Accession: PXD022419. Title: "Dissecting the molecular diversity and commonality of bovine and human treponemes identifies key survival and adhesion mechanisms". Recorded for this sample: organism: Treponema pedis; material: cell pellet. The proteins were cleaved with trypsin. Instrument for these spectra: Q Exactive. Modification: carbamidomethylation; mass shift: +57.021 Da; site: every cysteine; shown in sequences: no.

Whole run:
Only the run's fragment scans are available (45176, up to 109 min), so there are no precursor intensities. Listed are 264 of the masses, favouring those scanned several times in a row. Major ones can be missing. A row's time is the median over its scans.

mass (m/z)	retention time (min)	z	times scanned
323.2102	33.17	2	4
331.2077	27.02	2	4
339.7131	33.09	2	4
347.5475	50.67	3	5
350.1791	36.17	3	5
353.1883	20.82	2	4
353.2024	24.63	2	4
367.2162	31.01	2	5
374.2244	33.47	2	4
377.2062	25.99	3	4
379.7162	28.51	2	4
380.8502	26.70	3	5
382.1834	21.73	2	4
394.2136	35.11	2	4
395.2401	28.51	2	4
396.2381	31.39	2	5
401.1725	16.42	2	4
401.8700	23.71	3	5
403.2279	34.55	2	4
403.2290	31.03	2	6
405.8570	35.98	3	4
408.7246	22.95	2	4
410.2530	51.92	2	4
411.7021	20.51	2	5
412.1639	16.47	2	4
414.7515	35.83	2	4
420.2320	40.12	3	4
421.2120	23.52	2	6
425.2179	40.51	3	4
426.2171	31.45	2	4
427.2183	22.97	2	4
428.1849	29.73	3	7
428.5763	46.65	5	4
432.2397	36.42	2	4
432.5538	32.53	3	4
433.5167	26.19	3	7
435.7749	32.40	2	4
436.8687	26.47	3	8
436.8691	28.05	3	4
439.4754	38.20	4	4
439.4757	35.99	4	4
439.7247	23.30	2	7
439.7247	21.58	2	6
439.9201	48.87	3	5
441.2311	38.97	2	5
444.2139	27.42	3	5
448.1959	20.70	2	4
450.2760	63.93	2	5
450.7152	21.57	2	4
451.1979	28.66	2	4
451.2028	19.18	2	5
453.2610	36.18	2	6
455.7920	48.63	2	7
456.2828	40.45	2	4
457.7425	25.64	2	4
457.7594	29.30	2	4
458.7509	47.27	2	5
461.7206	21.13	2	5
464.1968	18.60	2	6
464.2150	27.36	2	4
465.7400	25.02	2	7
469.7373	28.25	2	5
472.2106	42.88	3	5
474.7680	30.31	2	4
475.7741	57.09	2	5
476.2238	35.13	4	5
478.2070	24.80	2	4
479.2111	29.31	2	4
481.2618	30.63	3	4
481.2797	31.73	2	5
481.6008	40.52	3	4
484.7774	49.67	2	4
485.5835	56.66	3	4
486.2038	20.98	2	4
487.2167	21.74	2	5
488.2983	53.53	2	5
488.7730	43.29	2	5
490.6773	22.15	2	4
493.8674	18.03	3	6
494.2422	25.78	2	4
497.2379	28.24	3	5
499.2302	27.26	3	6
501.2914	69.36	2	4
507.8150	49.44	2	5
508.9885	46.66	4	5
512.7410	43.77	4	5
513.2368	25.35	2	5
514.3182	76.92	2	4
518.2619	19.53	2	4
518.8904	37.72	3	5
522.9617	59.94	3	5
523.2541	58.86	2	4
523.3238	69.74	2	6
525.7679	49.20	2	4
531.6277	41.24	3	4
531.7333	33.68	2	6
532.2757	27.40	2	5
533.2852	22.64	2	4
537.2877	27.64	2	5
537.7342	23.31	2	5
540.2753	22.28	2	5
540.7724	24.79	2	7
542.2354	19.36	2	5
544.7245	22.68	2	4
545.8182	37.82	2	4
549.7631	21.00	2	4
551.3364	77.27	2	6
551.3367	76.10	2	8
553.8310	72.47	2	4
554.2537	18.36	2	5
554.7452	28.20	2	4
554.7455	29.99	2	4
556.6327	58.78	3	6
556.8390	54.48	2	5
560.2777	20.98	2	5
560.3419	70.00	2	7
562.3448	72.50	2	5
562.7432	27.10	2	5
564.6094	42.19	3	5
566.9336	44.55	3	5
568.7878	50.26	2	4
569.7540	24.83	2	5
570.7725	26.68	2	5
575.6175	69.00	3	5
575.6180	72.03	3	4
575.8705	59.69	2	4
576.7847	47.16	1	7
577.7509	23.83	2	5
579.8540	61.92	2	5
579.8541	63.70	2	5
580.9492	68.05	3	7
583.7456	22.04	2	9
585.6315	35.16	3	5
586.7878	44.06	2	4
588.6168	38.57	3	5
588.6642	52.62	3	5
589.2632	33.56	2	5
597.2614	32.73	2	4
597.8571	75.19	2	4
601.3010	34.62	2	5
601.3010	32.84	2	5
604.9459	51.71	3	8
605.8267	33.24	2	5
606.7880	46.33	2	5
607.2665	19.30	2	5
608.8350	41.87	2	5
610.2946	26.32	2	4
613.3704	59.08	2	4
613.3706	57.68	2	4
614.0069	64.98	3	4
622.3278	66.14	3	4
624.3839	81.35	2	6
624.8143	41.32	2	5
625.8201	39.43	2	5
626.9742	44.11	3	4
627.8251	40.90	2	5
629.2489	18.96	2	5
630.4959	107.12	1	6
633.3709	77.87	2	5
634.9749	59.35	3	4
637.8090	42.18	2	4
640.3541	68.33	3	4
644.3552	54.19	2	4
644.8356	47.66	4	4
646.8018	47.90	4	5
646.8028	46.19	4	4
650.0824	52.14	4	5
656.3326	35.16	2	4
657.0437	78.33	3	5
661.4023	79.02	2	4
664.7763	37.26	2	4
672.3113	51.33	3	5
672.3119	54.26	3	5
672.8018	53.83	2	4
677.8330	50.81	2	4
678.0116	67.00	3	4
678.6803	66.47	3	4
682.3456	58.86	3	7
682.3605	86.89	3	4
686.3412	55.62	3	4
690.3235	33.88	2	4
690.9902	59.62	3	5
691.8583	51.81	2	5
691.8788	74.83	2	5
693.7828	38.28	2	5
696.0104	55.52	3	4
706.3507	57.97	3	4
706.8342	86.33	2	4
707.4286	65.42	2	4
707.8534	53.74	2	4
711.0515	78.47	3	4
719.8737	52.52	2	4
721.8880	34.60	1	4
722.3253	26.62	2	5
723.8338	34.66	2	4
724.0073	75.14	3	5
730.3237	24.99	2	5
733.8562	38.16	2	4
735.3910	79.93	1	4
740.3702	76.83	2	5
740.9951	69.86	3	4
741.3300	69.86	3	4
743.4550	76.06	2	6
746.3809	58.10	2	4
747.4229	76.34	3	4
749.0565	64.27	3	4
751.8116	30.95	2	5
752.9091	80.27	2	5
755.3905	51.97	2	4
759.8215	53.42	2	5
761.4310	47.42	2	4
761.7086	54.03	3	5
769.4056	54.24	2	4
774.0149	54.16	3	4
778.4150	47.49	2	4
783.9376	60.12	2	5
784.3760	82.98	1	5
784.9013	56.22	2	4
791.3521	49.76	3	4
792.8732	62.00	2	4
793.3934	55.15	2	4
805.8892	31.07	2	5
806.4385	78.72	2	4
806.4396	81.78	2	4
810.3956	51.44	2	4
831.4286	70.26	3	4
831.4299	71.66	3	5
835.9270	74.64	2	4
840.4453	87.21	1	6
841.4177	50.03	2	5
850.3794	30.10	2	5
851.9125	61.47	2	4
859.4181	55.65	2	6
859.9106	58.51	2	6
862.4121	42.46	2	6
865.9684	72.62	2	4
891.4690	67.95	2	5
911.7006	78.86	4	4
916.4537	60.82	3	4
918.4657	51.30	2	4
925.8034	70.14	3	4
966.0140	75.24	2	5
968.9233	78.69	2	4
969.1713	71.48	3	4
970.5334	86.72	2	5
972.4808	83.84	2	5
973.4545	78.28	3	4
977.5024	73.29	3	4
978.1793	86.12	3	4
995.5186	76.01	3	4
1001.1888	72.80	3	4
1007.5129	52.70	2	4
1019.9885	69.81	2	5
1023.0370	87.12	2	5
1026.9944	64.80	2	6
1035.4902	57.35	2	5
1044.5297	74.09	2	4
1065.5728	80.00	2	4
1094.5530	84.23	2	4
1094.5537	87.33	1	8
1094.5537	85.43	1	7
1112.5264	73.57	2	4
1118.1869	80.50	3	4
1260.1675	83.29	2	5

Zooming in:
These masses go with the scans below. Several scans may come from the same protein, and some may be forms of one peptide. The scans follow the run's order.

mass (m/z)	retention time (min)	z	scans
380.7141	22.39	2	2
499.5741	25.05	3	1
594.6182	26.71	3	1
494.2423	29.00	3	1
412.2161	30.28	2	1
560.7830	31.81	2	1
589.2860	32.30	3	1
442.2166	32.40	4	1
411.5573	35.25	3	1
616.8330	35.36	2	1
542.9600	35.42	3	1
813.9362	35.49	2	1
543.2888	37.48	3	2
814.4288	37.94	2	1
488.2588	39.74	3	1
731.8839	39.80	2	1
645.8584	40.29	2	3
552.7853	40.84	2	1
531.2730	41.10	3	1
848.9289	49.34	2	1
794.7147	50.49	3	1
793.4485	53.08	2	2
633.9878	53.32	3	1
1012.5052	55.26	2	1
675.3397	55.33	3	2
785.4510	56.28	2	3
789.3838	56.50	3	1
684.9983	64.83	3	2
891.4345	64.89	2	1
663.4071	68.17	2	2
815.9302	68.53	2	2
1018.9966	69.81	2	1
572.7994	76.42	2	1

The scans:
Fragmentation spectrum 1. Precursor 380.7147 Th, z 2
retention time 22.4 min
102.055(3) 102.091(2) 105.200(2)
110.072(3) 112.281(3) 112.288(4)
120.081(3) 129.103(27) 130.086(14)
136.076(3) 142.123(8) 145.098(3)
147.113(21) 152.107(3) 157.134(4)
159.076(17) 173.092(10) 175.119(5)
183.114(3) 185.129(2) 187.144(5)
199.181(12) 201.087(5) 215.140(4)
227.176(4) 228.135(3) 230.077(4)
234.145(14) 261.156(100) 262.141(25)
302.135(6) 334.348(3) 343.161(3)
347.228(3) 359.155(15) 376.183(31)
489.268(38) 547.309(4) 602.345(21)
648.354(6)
What each peak is:
mz,ion
147.113,y1 +K
262.141,y2 +D
376.183,y3 +N
489.268,y4 +L
602.345,y5 +L
159.076,b2 +SA
129.103,y1-18
130.086,y1-17
359.155,y3-17
157.134,internal AL-28
185.129,internal AL
199.181,internal LL-28
227.176,internal LL
228.135,internal LN
230.077,internal ND
343.161,internal LND
Potential peptides:
- SALLNDK (90%)

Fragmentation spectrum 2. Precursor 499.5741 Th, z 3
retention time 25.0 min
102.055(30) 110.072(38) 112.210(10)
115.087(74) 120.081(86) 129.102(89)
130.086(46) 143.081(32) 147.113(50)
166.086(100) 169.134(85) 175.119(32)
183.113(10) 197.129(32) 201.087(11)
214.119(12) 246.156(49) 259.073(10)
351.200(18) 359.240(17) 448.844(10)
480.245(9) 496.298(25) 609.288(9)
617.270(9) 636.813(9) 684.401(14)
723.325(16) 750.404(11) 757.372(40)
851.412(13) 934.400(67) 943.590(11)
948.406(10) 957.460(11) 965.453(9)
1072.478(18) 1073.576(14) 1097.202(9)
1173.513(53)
What each peak is:
mz,ion
147.113,y1 +K
351.200,y3 +GF
480.245,y4 +E
609.288,y5 +E
723.325,y6 +N
851.412,y7 +K
965.453,y8 +N
143.081,b2 +AA
129.102,y1-18
130.086,y1-17
115.087,a2
102.055,imm(E)
120.081,imm(F)
Potential peptides:
- AAEM[Oxidation]LNKNEEGFK (99%)

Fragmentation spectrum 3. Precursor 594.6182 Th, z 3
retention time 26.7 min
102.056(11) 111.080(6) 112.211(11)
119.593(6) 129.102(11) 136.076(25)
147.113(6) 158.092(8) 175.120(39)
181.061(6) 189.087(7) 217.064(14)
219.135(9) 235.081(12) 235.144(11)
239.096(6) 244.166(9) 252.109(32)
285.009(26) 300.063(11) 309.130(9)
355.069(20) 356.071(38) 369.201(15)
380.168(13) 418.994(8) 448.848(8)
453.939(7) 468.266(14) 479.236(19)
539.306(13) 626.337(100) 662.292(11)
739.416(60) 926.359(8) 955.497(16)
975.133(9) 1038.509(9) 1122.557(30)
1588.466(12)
What each peak is:
mz,ion
175.120,y1 +R
369.201,y3 +GH
468.266,y4 +V
539.306,y5 +A
626.337,y6 +S
739.416,y7 +I
955.497,y9 +SE
252.109,b2 +NH
309.130,b3 +G
380.168,b4 +A
479.236,b5 +V
158.092,y1-17
235.081,b2-17
662.292,b7-18
102.056,imm(E)
Potential peptides:
- NHGAVNSM[Oxidation]SEISAVGHR (99%)

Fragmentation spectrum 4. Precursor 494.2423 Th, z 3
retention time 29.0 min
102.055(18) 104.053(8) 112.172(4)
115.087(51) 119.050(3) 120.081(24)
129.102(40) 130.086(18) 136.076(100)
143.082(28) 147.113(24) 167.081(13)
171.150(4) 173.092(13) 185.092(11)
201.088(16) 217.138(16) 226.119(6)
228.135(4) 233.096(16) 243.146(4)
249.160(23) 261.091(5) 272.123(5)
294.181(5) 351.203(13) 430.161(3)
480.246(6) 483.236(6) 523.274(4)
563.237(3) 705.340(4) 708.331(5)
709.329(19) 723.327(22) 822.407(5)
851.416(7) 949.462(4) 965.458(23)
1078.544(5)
Compared with scan 2, the neutral mass is about 16.00 Da lighter. The peaks in common include scan 2's b2, y1, y3, y4, y6, y7 and y8.
What each peak is:
mz,ion
147.113,y1 +K
294.181,y2 +F
351.203,y3 +G
480.246,y4 +E
723.327,y6 +NE
851.416,y7 +K
965.458,y8 +N
483.236,y8^2
1078.544,y9 +L
705.340,y12^2 +AEM
143.082,b2 +AA
272.123,b3 +E
129.102,y1-18
130.086,y1-17
115.087,a2
173.092,internal AE-28
201.088,internal AE
228.135,internal LN
233.096,internal EM-28
243.146,internal NK
261.091,internal EM
102.055,imm(E)
104.053,imm(M)
120.081,imm(F)
Potential peptides:
- AAEMLNKNEEGFK (99%)

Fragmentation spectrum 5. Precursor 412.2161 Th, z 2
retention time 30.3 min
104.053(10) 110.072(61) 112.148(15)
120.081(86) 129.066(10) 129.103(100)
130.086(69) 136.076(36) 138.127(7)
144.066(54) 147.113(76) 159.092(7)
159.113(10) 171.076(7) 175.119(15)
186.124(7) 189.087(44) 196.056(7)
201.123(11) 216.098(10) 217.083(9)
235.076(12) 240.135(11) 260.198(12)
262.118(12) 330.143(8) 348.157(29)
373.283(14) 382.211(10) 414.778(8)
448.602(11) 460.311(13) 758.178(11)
What each peak is:
mz,ion
147.113,y1 +K
260.198,y2 +L
373.283,y3 +L
460.311,y4 +S
217.083,b2 +DT
129.103,y1-18
130.086,y1-17
189.087,a2
348.157,internal M[Oxidation]SL
104.053,imm(M)
Potential peptides:
- DTM[Oxidation]SLLK (99%)

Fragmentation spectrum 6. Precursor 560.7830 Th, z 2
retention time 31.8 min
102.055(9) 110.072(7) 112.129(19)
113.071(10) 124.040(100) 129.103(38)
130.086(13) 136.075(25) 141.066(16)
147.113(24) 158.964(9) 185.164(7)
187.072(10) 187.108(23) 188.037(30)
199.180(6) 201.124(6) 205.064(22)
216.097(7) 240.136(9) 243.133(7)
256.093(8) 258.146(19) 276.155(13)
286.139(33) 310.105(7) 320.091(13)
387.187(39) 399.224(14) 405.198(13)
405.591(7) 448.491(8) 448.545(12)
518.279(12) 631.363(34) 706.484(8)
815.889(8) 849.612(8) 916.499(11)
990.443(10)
What each peak is:
mz,ion
147.113,y1 +K
276.155,y2 +E
405.198,y3 +E
518.279,y4 +I
631.363,y5 +L
916.499,y8 +DAV
205.064,b2 +GM[Oxidation]
320.091,b3 +D
129.103,y1-18
130.086,y1-17
258.146,y2-18
387.187,y3-18
141.066,b2-64
256.093,b3-64
286.139,internal DAV
399.224,internal DAVL
102.055,imm(E)
Potential peptides:
- GM[Oxidation]DAVLIEEK (99%)

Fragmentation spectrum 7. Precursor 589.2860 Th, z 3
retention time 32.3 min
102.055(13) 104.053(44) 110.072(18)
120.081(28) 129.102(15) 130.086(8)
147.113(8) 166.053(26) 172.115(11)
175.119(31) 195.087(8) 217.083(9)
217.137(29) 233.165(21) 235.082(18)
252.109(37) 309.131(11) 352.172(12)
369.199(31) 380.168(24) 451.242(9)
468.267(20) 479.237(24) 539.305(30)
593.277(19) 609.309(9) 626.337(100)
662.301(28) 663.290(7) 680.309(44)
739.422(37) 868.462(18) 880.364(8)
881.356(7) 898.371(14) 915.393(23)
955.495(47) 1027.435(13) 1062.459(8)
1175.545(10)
Relative to scan 3, the neutral mass is about 16.00 Da lighter. The peaks in common include scan 3's b5, y1, y3, y4, y5, y6, y7 and y9.
What each peak is:
mz,ion
175.119,y1 +R
369.199,y3 +GH
468.267,y4 +V
539.305,y5 +A
626.337,y6 +S
739.422,y7 +I
868.462,y8 +E
955.495,y9 +S
252.109,b2 +NH
309.131,b3 +G
380.168,b4 +A
479.237,b5 +V
593.277,b6 +N
680.309,b7 +S
1027.435,b10 +MSE
352.172,y3-17
451.242,y4-17
609.309,y6-17
235.082,b2-17
662.301,b7-18
663.290,b7-17
881.356,b9-17
195.087,internal HG
217.083,internal SE
102.055,imm(E)
104.053,imm(M)
110.072,imm(H)
Potential peptides:
- NHGAVNSMSEISAVGHR (99%)

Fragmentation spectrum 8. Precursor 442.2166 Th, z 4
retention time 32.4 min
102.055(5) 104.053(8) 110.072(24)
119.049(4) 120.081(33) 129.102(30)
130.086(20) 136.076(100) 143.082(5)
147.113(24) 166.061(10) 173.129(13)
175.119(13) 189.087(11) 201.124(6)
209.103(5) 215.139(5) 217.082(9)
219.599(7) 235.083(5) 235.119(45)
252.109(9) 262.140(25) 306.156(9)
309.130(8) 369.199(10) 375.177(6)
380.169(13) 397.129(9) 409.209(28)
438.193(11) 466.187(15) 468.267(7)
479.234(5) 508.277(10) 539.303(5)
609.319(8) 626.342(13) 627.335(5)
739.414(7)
Same neutral mass as scan 7, in a different charge state and at about the same time. The peaks in common include scan 7's b4, b5, y1, y3, y4, y5, y6 and y7.
What each peak is:
mz,ion
175.119,y1 +R
369.199,y3 +GH
468.267,y4 +V
539.303,y5 +A
626.342,y6 +S
739.414,y7 +I
252.109,b2 +NH
309.130,b3 +G
380.169,b4 +A
479.234,b5 +V
609.319,y6-17
235.083,b2-17
102.055,imm(E)
104.053,imm(M)
110.072,imm(H)
Potential peptides:
- NHGAVNSMSEISAVGHR (99%)

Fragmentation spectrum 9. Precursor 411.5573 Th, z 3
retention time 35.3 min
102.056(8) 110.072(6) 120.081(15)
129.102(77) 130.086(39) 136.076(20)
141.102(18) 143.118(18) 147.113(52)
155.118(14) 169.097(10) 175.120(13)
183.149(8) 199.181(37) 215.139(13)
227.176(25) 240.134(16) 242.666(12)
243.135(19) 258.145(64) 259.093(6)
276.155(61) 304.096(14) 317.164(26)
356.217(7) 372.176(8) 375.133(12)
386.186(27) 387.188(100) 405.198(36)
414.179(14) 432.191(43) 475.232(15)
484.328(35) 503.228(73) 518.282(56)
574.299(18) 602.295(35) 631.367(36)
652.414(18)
Against scan 6, the neutral mass is about 112.10 Da heavier. The peaks in common include scan 6's y1, y2, y3, y4 and y5. Shifted by that mass: scan 6's b2 to 317.164 (b3 here), b3 to 432.191 (b4 here).
What each peak is:
mz,ion
147.113,y1 +K
276.155,y2 +E
405.198,y3 +E
518.282,y4 +I
631.367,y5 +L
317.164,b3 +KGM
432.191,b4 +D
503.228,b5 +A
602.295,b6 +V
129.102,y1-18
130.086,y1-17
258.145,y2-18
387.188,y3-18
169.097,b2-17
414.179,b4-18
475.232,a5
574.299,a6
199.181,internal LI-28
215.139,internal IE-28
227.176,internal LI
243.135,internal IE
259.093,internal EE
304.096,internal GMD
356.217,internal LIE
372.176,internal IEE
375.133,internal GMDA
102.056,imm(E)
Potential peptides:
- KGMDAVLIEEK (99%)

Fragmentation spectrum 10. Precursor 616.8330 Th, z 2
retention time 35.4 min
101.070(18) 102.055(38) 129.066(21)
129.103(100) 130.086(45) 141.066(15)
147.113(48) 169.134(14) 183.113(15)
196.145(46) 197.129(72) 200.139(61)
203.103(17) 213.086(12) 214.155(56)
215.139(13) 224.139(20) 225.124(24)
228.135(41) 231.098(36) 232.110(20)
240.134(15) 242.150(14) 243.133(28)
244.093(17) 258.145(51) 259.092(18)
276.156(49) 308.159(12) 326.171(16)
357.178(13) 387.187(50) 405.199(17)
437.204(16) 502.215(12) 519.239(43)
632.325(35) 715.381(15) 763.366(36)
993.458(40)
The same neutral mass as scan 9, in a different charge state and at about the same time. Recurring here: that scan's y1, y2 and y3.
What each peak is:
mz,ion
147.113,y1 +K
276.156,y2 +E
405.199,y3 +E
715.381,b7
129.103,y1-18
130.086,y1-17
258.145,y2-18
387.187,y3-18
102.055,imm(E)
Potential peptides:
- KGMDAVLIEEK (90%)

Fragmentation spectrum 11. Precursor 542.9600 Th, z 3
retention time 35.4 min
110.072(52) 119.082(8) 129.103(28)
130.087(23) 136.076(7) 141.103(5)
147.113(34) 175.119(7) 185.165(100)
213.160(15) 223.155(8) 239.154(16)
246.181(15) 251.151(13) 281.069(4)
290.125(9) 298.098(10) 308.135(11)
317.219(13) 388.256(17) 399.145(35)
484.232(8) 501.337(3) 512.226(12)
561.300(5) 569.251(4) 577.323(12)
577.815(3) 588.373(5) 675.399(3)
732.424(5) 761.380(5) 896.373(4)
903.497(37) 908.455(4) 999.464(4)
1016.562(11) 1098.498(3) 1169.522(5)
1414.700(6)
What each peak is:
mz,ion
147.113,y1 +K
246.181,y2 +V
317.219,y3 +A
388.256,y4 +A
501.337,y5 +L
588.373,y6 +S
675.399,y7 +S
732.424,y8 +G
903.497,y10 +GN
1016.562,y11 +L
577.323,y12^2 +H
1414.700,y14 +TC
213.160,b2 +VI
129.103,y1-18
130.087,y1-17
185.165,a2
223.155,internal HL-28
251.151,internal HL
298.098,internal CH
399.145,internal TCH
512.226,internal ITCH
110.072,imm(H)
Potential peptides:
- VITCHLGNGSSLAAVK (99%)

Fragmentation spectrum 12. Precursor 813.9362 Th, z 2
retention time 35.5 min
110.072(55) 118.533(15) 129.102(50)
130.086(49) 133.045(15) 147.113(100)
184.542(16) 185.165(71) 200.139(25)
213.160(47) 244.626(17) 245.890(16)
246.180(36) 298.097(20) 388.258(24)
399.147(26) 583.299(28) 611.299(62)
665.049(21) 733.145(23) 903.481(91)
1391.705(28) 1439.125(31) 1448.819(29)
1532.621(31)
The same neutral mass as scan 11, in a different charge state and at about the same time. Recurring here: that scan's b2, y1, y2, y4 and y10.
What each peak is:
mz,ion
147.113,y1 +K
246.180,y2 +V
388.258,y4 +AA
903.481,y10
213.160,b2 +VI
611.299,b5 +TCH
129.102,y1-18
130.086,y1-17
185.165,a2
583.299,a5
298.097,internal CH
399.147,internal TCH
110.072,imm(H)
133.045,imm(C(cam))
Potential peptides:
- VITCHLGNGSSLAAVK (90%)

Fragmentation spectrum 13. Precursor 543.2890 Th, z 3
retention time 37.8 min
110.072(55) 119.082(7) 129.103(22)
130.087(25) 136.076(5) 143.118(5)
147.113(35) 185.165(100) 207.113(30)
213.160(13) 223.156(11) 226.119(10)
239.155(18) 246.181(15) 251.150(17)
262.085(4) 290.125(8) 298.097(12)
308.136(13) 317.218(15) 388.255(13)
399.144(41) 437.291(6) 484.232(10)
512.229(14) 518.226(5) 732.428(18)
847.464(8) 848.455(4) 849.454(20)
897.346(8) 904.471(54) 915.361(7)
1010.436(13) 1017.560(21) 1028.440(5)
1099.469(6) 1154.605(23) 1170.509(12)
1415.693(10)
Relative to scan 11, this peptide measures about 0.99 Da heavier. Recurring here: that scan's b2, y1, y2, y3, y4 and y8. Shifted by that mass: scan 11's y10 to 904.471, y11 to 1017.560, y14 to 1415.693.
What each peak is:
mz,ion
147.113,y1 +K
246.181,y2 +V
317.218,y3 +A
388.255,y4 +A
732.428,y8
904.471,y10 +GN[Deamidated]
1017.560,y11 +L
1154.605,y12 +H
1415.693,y14 +TC
213.160,b2 +VI
129.103,y1-18
130.087,y1-17
512.229,b10-17^2
185.165,a2
223.156,internal HL-28
251.150,internal HL
262.085,internal TC
298.097,internal CH
399.144,internal TCH
110.072,imm(H)
Potential peptides:
- VITCHLGN[Deamidated]GSSLAAVK (98%)

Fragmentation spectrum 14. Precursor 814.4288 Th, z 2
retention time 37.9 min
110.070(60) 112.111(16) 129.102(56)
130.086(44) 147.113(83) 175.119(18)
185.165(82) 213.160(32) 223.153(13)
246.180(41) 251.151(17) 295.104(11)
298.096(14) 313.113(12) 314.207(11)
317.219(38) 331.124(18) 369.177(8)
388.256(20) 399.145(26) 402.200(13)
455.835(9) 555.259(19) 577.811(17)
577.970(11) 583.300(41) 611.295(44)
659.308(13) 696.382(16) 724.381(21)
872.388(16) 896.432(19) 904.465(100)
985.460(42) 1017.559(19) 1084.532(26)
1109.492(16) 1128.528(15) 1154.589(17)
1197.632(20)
Same neutral mass as scan 13, at another charge and at about the same time. Shared peaks include scan 13's b2, y1, y2, y3, y4, y10 and y11.
What each peak is:
mz,ion
147.113,y1 +K
246.180,y2 +V
317.219,y3 +A
388.256,y4 +A
904.465,y10
1017.559,y11 +L
577.811,y12^2 +H
213.160,b2 +VI
314.207,b3 +T
611.295,b5 +CH
724.381,b6 +L
896.432,b8 +GN[Deamidated]
129.102,y1-18
130.086,y1-17
1109.492,b11-18
555.259,b11-18^2
185.165,a2
583.300,a5
696.382,a6
223.153,internal HL-28
251.151,internal HL
298.096,internal CH
399.145,internal TCH
110.070,imm(H)
Potential peptides:
- VITCHLGN[Deamidated]GSSLAAVK (95%)

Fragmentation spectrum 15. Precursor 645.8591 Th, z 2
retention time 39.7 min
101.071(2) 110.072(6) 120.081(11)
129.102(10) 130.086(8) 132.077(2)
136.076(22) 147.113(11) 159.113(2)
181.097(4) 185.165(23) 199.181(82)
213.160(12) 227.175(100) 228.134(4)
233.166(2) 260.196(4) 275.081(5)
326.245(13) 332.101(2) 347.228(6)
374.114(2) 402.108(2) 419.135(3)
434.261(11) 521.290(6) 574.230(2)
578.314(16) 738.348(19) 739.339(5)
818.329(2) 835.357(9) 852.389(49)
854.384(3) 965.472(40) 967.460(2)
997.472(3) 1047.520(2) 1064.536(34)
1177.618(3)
What each peak is:
mz,ion
147.113,y1 +K
260.196,y2 +L
347.228,y3 +S
434.261,y4 +S
521.290,y5 +S
578.314,y6 +G
738.348,y7 +C
852.389,y8 +N
965.472,y9 +I
1064.536,y10 +V
1177.618,y11 +L
227.175,b2 +IL
326.245,b3 +V
129.102,y1-18
130.086,y1-17
835.357,y8-17
1047.520,y10-17
199.181,a2
185.165,internal LV-28
213.160,internal LV
228.134,internal IN
275.081,internal NC
332.101,internal NCG
419.135,internal NCGS
Potential peptides:
- ILVINCGSSSLK (99%)

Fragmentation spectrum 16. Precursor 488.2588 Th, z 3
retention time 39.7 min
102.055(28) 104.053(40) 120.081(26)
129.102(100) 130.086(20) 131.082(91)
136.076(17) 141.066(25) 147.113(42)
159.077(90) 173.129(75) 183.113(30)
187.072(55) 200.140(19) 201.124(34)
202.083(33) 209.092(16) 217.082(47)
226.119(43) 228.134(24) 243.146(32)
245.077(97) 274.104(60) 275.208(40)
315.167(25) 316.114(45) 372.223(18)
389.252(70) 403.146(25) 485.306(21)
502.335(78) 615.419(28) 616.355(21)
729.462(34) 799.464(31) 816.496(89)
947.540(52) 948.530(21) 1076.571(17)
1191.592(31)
What each peak is:
mz,ion
147.113,y1 +K
275.208,y2 +K
389.252,y3 +N
502.335,y4 +L
615.419,y5 +I
729.462,y6 +N
816.496,y7 +S
947.540,y8 +M
1076.571,y9 +E
1191.592,y10 +D
201.124,b2 +LS
129.102,y1-18
130.086,y1-17
372.223,y3-17
485.306,y4-17
799.464,y7-17
183.113,b2-18
173.129,a2
131.082,internal SA-28
141.066,internal SA-18
159.077,internal SA
187.072,internal AD
200.140,internal NI-28
202.083,internal SN
217.082,internal DE-28
228.134,internal NI
243.146,internal NK
245.077,internal DE
274.104,internal SAD
315.167,internal SNI
316.114,internal ADE
403.146,internal SADE
102.055,imm(E)
104.053,imm(M)
Potential peptides:
- LSADEMSNILNKK (99%)

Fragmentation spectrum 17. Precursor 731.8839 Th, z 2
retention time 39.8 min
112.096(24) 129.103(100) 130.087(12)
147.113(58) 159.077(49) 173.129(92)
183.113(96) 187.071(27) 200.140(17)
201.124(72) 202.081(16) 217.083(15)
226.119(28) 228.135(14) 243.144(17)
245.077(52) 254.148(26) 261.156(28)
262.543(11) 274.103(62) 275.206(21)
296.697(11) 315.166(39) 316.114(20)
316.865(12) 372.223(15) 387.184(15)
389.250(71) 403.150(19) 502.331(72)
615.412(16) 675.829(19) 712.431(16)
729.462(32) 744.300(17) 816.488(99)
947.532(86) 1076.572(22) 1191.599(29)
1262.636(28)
The same neutral mass as scan 16, at another charge and at about the same time. The peaks in common include scan 16's y3, y4, y5, y6, y7, y8, y9 and y10.
What each peak is:
mz,ion
147.113,y1 +K
275.206,y2 +K
389.250,y3 +N
502.331,y4 +L
615.412,y5 +I
729.462,y6 +N
816.488,y7 +S
947.532,y8 +M
1076.572,y9 +E
1191.599,y10 +D
1262.636,y11 +A
201.124,b2 +LS
387.184,b4 +AD
129.103,y1-18
130.087,y1-17
372.223,y3-17
712.431,y6-17
183.113,b2-18
254.148,b3-18
173.129,a2
159.077,internal SA
187.071,internal AD
200.140,internal NI-28
202.081,internal SN
217.083,internal DE-28
228.135,internal NI
243.144,internal NK
245.077,internal DE
274.103,internal SAD
315.166,internal SNI
316.114,internal ADE
Potential peptides:
- LSADEMSNILNKK (99%)

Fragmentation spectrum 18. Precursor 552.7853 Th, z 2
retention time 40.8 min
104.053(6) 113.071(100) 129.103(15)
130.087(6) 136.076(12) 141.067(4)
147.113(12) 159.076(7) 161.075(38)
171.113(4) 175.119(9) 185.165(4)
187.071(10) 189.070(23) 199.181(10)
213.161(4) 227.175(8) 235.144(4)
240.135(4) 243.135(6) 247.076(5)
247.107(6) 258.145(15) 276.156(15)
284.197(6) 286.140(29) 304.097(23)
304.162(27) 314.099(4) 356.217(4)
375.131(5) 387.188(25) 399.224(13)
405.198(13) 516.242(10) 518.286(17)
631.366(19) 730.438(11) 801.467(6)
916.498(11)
Compared with scan 6, this peptide measures about 16.00 Da lighter. Recurring here: that scan's y1, y2, y3, y4, y5 and y8. Moved by the same mass: that scan's b2 to 189.070, b3 to 304.097.
What each peak is:
mz,ion
147.113,y1 +K
276.156,y2 +E
405.198,y3 +E
518.286,y4 +I
631.366,y5 +L
730.438,y6 +V
801.467,y7 +A
916.498,y8 +D
189.070,b2 +GM
304.097,b3 +D
375.131,b4 +A
129.103,y1-18
130.087,y1-17
258.145,y2-18
387.188,y3-18
161.075,a2
159.076,internal DA-28
171.113,internal AV
185.165,internal VL-28
187.071,internal DA
199.181,internal LI-28
213.161,internal VL
227.175,internal LI
243.135,internal IE
247.076,internal MD
284.197,internal AVL
286.140,internal DAV
356.217,internal LIE
399.224,internal DAVL
104.053,imm(M)
Potential peptides:
- GMDAVLIEEK (99%)

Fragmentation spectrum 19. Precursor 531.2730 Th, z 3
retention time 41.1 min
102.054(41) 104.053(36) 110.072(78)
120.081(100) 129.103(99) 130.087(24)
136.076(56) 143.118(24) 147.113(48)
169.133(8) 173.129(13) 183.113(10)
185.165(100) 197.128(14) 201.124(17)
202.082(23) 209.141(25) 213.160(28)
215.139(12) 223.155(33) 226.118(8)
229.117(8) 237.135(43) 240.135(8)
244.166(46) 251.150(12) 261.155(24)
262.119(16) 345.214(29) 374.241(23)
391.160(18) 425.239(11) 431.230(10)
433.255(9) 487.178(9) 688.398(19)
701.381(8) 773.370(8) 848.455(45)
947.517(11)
What each peak is:
mz,ion
147.113,y1 +K
261.155,y2 +N
374.241,y3 +L
244.166,y4^2 +I
688.398,y6 +SN
773.370,b7
129.103,y1-18
130.087,y1-17
240.135,b2-18
102.054,a1
104.053,imm(M)
Potential peptides:
- EKLSADEMSNILNK (90%)
Probable co-eluting peptide: IVFNEITPK/2 at m/z 530.81, with b2 213.160, y3 345.214, y6 701.381, y7 848.455, y8 947.517

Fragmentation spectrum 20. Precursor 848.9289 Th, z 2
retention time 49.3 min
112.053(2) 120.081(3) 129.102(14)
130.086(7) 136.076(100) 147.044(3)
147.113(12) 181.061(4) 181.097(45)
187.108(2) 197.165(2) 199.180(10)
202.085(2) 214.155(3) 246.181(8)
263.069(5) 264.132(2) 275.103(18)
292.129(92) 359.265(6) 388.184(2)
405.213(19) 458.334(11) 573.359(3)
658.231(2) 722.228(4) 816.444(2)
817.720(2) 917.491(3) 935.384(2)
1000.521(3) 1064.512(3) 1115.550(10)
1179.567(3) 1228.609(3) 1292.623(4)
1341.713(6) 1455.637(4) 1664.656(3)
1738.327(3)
What each peak is:
mz,ion
147.113,y1 +K
246.181,y2 +V
359.265,y3 +L
458.334,y4 +V
573.359,y5 +D
816.444,y7 +NE
917.491,y8 +T
1179.567,y10 +DM[Oxidation]
292.129,b2 +YQ
405.213,b3 +L
129.102,y1-18
130.086,y1-17
1115.550,y10-64
275.103,b2-17
388.184,b3-17
264.132,a2
263.069,internal DM[Oxidation]
136.076,imm(Y)
Potential peptides:
- YQLIDM[Oxidation]TNEDVLVK (99%)

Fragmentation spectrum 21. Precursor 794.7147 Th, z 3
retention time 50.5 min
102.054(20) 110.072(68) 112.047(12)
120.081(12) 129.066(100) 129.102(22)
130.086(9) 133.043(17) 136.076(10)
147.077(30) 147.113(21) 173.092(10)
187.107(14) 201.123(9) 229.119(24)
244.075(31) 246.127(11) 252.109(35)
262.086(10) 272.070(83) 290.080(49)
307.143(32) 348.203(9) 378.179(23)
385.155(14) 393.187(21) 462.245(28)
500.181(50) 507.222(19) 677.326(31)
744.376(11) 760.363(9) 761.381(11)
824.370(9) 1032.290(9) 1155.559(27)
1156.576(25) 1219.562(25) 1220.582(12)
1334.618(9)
What each peak is:
mz,ion
147.113,y1 +K
307.143,y2 +C
378.179,y3 +A
507.222,y4 +E
677.326,y6 +GI
290.080,b2 +EC
129.102,y1-18
130.086,y1-17
760.363,y7-64
272.070,b2-18
385.155,b3-18
500.181,b4-18
102.054,a1
262.086,a2
201.123,internal ID-28
229.119,internal ID
252.109,internal HN
348.203,internal PLH
462.245,internal PLHN
110.072,imm(H)
133.043,imm(C(cam))
Potential peptides:
- ECIDLAPLHNPANIM[Oxidation]GIEACK (90%)

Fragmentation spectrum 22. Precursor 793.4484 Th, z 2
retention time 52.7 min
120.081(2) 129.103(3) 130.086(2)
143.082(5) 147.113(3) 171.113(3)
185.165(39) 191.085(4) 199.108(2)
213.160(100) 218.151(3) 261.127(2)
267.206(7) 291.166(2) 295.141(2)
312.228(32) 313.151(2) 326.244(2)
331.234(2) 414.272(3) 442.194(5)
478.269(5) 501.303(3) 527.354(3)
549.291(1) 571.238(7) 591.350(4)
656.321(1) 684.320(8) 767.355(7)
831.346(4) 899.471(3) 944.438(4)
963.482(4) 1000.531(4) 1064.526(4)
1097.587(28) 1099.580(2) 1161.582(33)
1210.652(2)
What each peak is:
mz,ion
147.113,y1 +K
218.151,y2 +A
331.234,y3 +I
478.269,y4 +M[Oxidation]
591.350,y5 +L
963.482,y8 +NEE
1064.526,y9 +T
1161.582,y10 +P
213.160,b2 +VL
312.228,b3 +V
129.103,y1-18
130.086,y1-17
414.272,y4-64
527.354,y5-64
1000.531,y9-64
1097.587,y10-64
185.165,a2
171.113,internal PT-28
199.108,internal PT
261.127,internal LM[Oxidation]
295.141,internal PTN-18
313.151,internal PTN
326.244,internal LVI
442.194,internal PTNE
571.238,internal PTNEE
684.320,internal PTNEEL
Potential peptides:
- VLVIPTNEELM[Oxidation]IAK (99%)

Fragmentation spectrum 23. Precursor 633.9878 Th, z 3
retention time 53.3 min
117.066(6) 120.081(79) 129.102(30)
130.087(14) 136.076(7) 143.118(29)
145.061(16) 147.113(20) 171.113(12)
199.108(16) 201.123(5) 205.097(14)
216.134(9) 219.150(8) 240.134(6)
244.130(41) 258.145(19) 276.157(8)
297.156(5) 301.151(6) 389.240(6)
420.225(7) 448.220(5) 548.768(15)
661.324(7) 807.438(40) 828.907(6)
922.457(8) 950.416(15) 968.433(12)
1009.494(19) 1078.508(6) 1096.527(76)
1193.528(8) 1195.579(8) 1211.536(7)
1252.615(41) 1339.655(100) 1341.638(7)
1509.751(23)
What each peak is:
mz,ion
147.113,y1 +K
276.157,y2 +E
389.240,y3 +I
807.438,y6 +FRD
922.457,y7 +D
1009.494,y8 +S
1096.527,y9 +S
548.768,y9^2
1252.615,y11 +GV
1339.655,y12 +S
1509.751,y14 +GI
828.907,y15^2 +F
145.061,b2 +SG
244.130,b3 +V
448.220,b5 +FG
129.102,y1-18
130.087,y1-17
258.145,y2-18
1078.508,y9-18
661.324,y12-18^2
117.066,a2
216.134,a3
420.225,a5
143.118,internal GI-28
171.113,internal GI
201.123,internal IS
205.097,internal FG
120.081,imm(F)
Potential peptides:
- SGVFGISGVSSDFRDIEK (99%)

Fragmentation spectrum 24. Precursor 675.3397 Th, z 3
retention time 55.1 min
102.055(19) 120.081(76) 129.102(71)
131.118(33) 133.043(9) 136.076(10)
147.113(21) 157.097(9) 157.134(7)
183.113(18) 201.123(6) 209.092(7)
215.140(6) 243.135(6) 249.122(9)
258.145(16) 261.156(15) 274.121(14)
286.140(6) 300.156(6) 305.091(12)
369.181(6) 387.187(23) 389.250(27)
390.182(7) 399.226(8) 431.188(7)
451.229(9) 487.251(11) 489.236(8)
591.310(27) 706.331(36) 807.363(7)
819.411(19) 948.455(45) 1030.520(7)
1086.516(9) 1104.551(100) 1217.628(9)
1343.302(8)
What each peak is:
mz,ion
147.113,y1 +K
261.156,y2 +N
389.250,y3 +K
591.310,y5 +SD
706.331,y6 +D
819.411,y7 +I
948.455,y8 +E
1104.551,y10 +GV
1217.628,y11 +L
274.121,b2 +IC
807.363,b7
129.102,y1-18
487.251,y4-17
1030.520,y9-17
157.097,internal GV
215.140,internal LE-28
243.135,internal LE
258.145,internal SGL
286.140,internal GVE
300.156,internal GLE
305.091,internal CSG
387.187,internal SGLE
399.226,internal LGVE
102.055,imm(E)
120.081,imm(F)
133.043,imm(C(cam))
Potential peptides:
- ICSGLEFLGVEIDSDKNK (99%)

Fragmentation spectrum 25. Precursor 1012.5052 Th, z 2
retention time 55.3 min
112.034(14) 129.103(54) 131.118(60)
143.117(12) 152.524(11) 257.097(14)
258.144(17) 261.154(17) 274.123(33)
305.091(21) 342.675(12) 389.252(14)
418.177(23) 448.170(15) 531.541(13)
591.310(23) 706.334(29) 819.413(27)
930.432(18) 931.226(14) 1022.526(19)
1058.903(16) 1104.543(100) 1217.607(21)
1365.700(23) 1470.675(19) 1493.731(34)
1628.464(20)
The same neutral mass as scan 24, at another charge and at about the same time. The peaks in common include scan 24's b2, y2, y3, y5, y6, y7 and y10.
What each peak is:
mz,ion
261.154,y2 +NK
389.252,y3 +K
591.310,y5 +SD
706.334,y6 +D
819.413,y7 +I
1104.543,y10 +GVE
1493.731,y13 +EFL
274.123,b2 +IC
418.177,b4 +SG
129.103,y1-18
930.432,b17-18^2
258.144,internal SGL
305.091,internal CSG
Potential peptides:
- ICSGLEFLGVEIDSDKNK (99%)

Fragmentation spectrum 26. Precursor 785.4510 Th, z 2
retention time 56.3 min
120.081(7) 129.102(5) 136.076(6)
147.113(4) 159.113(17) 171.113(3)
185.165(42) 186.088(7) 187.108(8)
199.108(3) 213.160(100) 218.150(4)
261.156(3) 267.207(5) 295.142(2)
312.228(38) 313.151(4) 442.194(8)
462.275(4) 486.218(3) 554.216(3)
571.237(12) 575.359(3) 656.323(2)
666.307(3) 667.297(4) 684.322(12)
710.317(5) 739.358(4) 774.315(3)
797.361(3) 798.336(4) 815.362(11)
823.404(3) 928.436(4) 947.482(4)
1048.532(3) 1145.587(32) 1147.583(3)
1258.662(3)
Compared with scan 22, the neutral mass is about 15.99 Da lighter. The peaks in common include scan 22's b2, b3, y1 and y2. Shifted by that mass: scan 22's y4 to 462.275, y5 to 575.359, y8 to 947.482, y9 to 1048.532, y10 to 1145.587.
What each peak is:
mz,ion
147.113,y1 +K
218.150,y2 +A
462.275,y4 +MI
575.359,y5 +L
947.482,y8 +NEE
1048.532,y9 +T
1145.587,y10 +P
1258.662,y11 +I
213.160,b2 +VL
312.228,b3 +V
129.102,y1-18
185.165,a2
171.113,internal PT-28
199.108,internal PT
295.142,internal PTN-18
313.151,internal PTN
442.194,internal PTNE
486.218,internal NEEL
571.237,internal PTNEE
684.322,internal PTNEEL
Potential peptides:
- VLVIPTNEELMIAK (99%)

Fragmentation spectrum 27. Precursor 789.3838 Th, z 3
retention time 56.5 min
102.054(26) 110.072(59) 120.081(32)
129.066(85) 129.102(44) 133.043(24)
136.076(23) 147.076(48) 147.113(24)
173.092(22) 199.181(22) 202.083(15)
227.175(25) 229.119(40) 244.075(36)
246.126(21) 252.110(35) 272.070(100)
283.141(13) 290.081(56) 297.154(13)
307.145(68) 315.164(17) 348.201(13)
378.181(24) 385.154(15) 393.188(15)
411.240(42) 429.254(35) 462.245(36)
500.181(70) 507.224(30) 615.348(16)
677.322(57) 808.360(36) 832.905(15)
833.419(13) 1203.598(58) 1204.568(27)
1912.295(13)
Relative to scan 21, this peptide measures about 15.99 Da lighter. Recurring here: scan 21's b2, y1, y2, y3, y4 and y6.
What each peak is:
mz,ion
147.113,y1 +K
307.145,y2 +C
378.181,y3 +A
507.224,y4 +E
677.322,y6 +GI
808.360,y7 +M
1203.598,y11
832.905,y15^2
290.081,b2 +EC
129.102,y1-18
272.070,b2-18
385.154,b3-18
500.181,b4-18
102.054,a1
229.119,internal ID
252.110,internal HN
283.141,internal NPA
348.201,internal PLH
462.245,internal PLHN
110.072,imm(H)
133.043,imm(C(cam))
Potential peptides:
- ECIDLAPLHNPANIMGIEACK (90%)

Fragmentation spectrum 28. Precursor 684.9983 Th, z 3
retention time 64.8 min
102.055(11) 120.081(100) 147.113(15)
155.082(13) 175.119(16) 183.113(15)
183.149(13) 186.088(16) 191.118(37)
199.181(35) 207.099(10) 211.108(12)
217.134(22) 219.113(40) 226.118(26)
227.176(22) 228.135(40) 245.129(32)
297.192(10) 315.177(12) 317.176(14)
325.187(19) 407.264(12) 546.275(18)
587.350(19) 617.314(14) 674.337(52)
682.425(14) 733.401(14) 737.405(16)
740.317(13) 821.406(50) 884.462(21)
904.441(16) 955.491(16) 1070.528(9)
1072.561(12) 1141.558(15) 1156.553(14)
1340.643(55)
What each peak is:
mz,ion
175.119,y1 +R
733.401,y7
1072.561,y10 +PLE
315.177,y3-18
546.275,y5-17
102.055,imm(E)
Potential peptides:
- CVDTSM[Oxidation]GLTPLEGLVMGTR (60%)

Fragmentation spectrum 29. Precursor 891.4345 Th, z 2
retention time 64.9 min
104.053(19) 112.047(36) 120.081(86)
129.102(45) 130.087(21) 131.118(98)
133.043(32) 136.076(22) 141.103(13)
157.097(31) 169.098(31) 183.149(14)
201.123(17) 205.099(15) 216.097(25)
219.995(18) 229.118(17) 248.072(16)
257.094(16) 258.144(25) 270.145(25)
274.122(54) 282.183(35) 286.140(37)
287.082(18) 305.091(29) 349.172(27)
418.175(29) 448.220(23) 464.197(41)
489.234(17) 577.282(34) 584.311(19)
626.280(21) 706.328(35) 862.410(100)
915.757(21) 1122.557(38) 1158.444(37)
Against scan 25, this peptide measures about 242.14 Da lighter. Shared peaks include scan 25's b2 and b4. Moved by the same mass: that scan's y5 to 349.172 (y3 here), y6 to 464.197 (y4 here), y7 to 577.282 (y5 here), y10 to 862.410 (y8 here).
What each peak is:
mz,ion
349.172,y3 +SDK
464.197,y4 +D
577.282,y5 +I
706.328,y6 +E
862.410,y8 +GV
1122.557,y10 +FL
274.122,b2 +IC
418.175,b4 +SG
129.102,y1-18
130.087,y1-17
258.144,internal SGL
286.140,internal GVE
287.082,internal CSG-18
305.091,internal CSG
120.081,imm(F)
133.043,imm(C(cam))
Potential peptides:
- ICSGLEFLGVEIDSDK (99%)

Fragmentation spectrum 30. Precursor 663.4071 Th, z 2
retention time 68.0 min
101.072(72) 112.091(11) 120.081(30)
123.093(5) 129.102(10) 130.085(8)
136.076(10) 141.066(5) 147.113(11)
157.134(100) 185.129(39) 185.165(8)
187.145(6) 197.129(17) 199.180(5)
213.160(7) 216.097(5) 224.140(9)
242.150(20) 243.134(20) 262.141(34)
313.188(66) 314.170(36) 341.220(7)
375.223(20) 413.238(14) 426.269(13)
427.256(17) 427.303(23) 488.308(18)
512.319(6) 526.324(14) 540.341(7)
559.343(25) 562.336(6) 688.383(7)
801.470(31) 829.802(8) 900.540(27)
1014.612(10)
What each peak is:
mz,ion
147.113,y1 +K
262.141,y2 +D
375.223,y3 +I
488.308,y4 +L
559.343,y5 +A
688.383,y6 +E
801.470,y7 +L
900.540,y8 +V
185.129,b2 +AI
313.188,b3 +Q
426.269,b4 +L
129.102,y1-18
130.085,y1-17
562.336,y10-18^2
157.134,a2
185.165,internal LV-28
213.160,internal LV
242.150,internal IQ
243.134,internal LE
314.170,internal LEA
341.220,internal QLV
413.238,internal VLEA
427.256,internal LEAL
101.072,imm(Q)
Potential peptides:
- AIQLVLEALIDK (99%)

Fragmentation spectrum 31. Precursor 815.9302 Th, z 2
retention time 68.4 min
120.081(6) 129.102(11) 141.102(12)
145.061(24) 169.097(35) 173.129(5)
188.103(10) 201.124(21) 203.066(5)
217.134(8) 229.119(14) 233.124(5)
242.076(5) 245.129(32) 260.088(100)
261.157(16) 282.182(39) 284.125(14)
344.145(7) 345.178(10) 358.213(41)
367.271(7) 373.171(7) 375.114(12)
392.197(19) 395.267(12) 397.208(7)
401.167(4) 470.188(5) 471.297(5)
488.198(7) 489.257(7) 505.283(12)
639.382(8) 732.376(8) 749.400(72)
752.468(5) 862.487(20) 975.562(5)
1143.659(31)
What each peak is:
mz,ion
261.157,y2 +NK
392.197,y3 +M
505.283,y4 +I
749.400,y6 +PF
862.487,y7 +L
975.562,y8 +I
1143.659,y10 +PA
145.061,b2 +SG
260.088,b3 +D
373.171,b4 +L
488.198,b5 +D
129.102,y1-18
732.376,y6-17
242.076,b3-18
470.188,b5-18
345.178,a4
141.102,internal PA-28
169.097,internal PA
201.124,internal DL-28
217.134,internal PF-28
229.119,internal DL
245.129,internal PF
282.182,internal PAI
284.125,internal DPA
344.145,internal DLD
358.213,internal LPF
395.267,internal PAIL
397.208,internal LDPA
401.167,internal GDLD
471.297,internal ILPF
639.382,internal PAILPF
120.081,imm(F)
Potential peptides:
- SGDLDPAILPFIMNK (99%)

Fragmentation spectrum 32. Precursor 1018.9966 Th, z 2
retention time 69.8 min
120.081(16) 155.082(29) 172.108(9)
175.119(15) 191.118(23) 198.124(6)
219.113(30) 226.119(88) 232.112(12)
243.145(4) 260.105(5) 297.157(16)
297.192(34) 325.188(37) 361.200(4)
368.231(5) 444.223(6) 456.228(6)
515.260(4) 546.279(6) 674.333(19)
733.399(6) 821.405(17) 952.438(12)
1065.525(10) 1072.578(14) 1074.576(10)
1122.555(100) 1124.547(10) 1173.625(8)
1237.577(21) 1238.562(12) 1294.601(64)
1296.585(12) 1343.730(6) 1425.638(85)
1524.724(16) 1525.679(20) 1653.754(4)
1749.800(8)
What each peak is:
mz,ion
175.119,y1 +R
733.399,y7
1072.578,y10 +PLE
1173.625,y11 +T
1343.730,y13 +GL
260.105,b2 +CV
232.112,a2
Potential peptides:
- CVDTSMGLTPLEGLVMGTR (90%)

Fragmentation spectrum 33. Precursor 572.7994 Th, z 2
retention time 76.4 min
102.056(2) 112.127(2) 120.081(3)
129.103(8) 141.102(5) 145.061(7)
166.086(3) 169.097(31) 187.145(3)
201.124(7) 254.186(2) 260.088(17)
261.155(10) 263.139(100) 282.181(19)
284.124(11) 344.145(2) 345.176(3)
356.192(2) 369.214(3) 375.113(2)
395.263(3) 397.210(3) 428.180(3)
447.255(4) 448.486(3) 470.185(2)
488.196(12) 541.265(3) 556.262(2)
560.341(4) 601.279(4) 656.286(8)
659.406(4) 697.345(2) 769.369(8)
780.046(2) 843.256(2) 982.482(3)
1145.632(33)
Against scan 31, the neutral mass is about 486.26 Da lighter. The peaks in common include that scan's b2, b3 and b5. Moved by the same mass: that scan's y6 to 263.139 (y2 here).
What each peak is:
mz,ion
166.086,y1 +F
263.139,y2 +P
560.341,y5 +AIL
145.061,b2 +SG
260.088,b3 +D
488.196,b5 +LD
656.286,b7 +PA
769.369,b8 +I
470.185,b5-18
141.102,internal PA-28
169.097,internal PA
282.181,internal PAI
284.124,internal DPA
344.145,internal DLD
395.263,internal PAIL
397.210,internal LDPA
120.081,imm(F)
Potential peptides:
- SGDLDPAILPF (99%)

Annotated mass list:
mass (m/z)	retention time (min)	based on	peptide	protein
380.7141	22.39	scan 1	SALLNDK	ackA
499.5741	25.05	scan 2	AAEM[Oxidation]LNKNEEGFK	ackA
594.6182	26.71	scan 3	NHGAVNSM[Oxidation]SEISAVGHR	ackA
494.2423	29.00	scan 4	AAEMLNKNEEGFK	ackA
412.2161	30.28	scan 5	DTM[Oxidation]SLLK	ackA
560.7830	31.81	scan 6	GM[Oxidation]DAVLIEEK	ackA
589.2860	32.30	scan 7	NHGAVNSMSEISAVGHR	ackA
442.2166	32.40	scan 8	NHGAVNSMSEISAVGHR	ackA
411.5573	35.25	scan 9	KGMDAVLIEEK	ackA
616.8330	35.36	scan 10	KGMDAVLIEEK	ackA
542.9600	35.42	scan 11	VITCHLGNGSSLAAVK	ackA
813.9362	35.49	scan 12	VITCHLGNGSSLAAVK	ackA
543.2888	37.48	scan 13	VITCHLGN[Deamidated]GSSLAAVK	ackA
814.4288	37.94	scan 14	VITCHLGN[Deamidated]GSSLAAVK	ackA
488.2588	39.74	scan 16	LSADEMSNILNKK	ackA
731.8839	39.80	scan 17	LSADEMSNILNKK	ackA
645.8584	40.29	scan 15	ILVINCGSSSLK	ackA
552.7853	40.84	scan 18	GMDAVLIEEK	ackA
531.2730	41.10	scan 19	EKLSADEMSNILNK	ackA
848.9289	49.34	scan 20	YQLIDM[Oxidation]TNEDVLVK	ackA
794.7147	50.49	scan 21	ECIDLAPLHNPANIM[Oxidation]GIEACK	ackA
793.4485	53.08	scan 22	VLVIPTNEELM[Oxidation]IAK	ackA
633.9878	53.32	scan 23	SGVFGISGVSSDFRDIEK	ackA
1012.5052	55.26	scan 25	ICSGLEFLGVEIDSDKNK	ackA
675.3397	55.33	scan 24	ICSGLEFLGVEIDSDKNK	ackA
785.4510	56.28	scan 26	VLVIPTNEELMIAK	ackA
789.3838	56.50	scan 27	ECIDLAPLHNPANIMGIEACK	ackA
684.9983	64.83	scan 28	CVDTSM[Oxidation]GLTPLEGLVMGTR (uncertain)	ackA, if the peptide is right
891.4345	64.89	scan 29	ICSGLEFLGVEIDSDK	ackA
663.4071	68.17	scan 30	AIQLVLEALIDK	ackA
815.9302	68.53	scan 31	SGDLDPAILPFIMNK	ackA
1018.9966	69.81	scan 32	CVDTSMGLTPLEGLVMGTR	ackA
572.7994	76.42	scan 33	SGDLDPAILPF	ackA

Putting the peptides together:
- Scans 1, 2, 3, 4, 5, 6, 7, 8, 9, 10, 11, 12, 13, 14, 15, 16, 17, 18, 19, 20, 21, 22, 23, 24, 25, 26, 27, 29, 30, 31, 32 and 33: 20 peptides of Acetate kinase (ackA, S5ZP21, Treponema pedis). These scans cover residues 3-28, 46-56, 63-91, 102-108, 115-135, 191-219, 223-289, 343-360 and 377-397 of its 397 residues. Scan 28 may belong here too.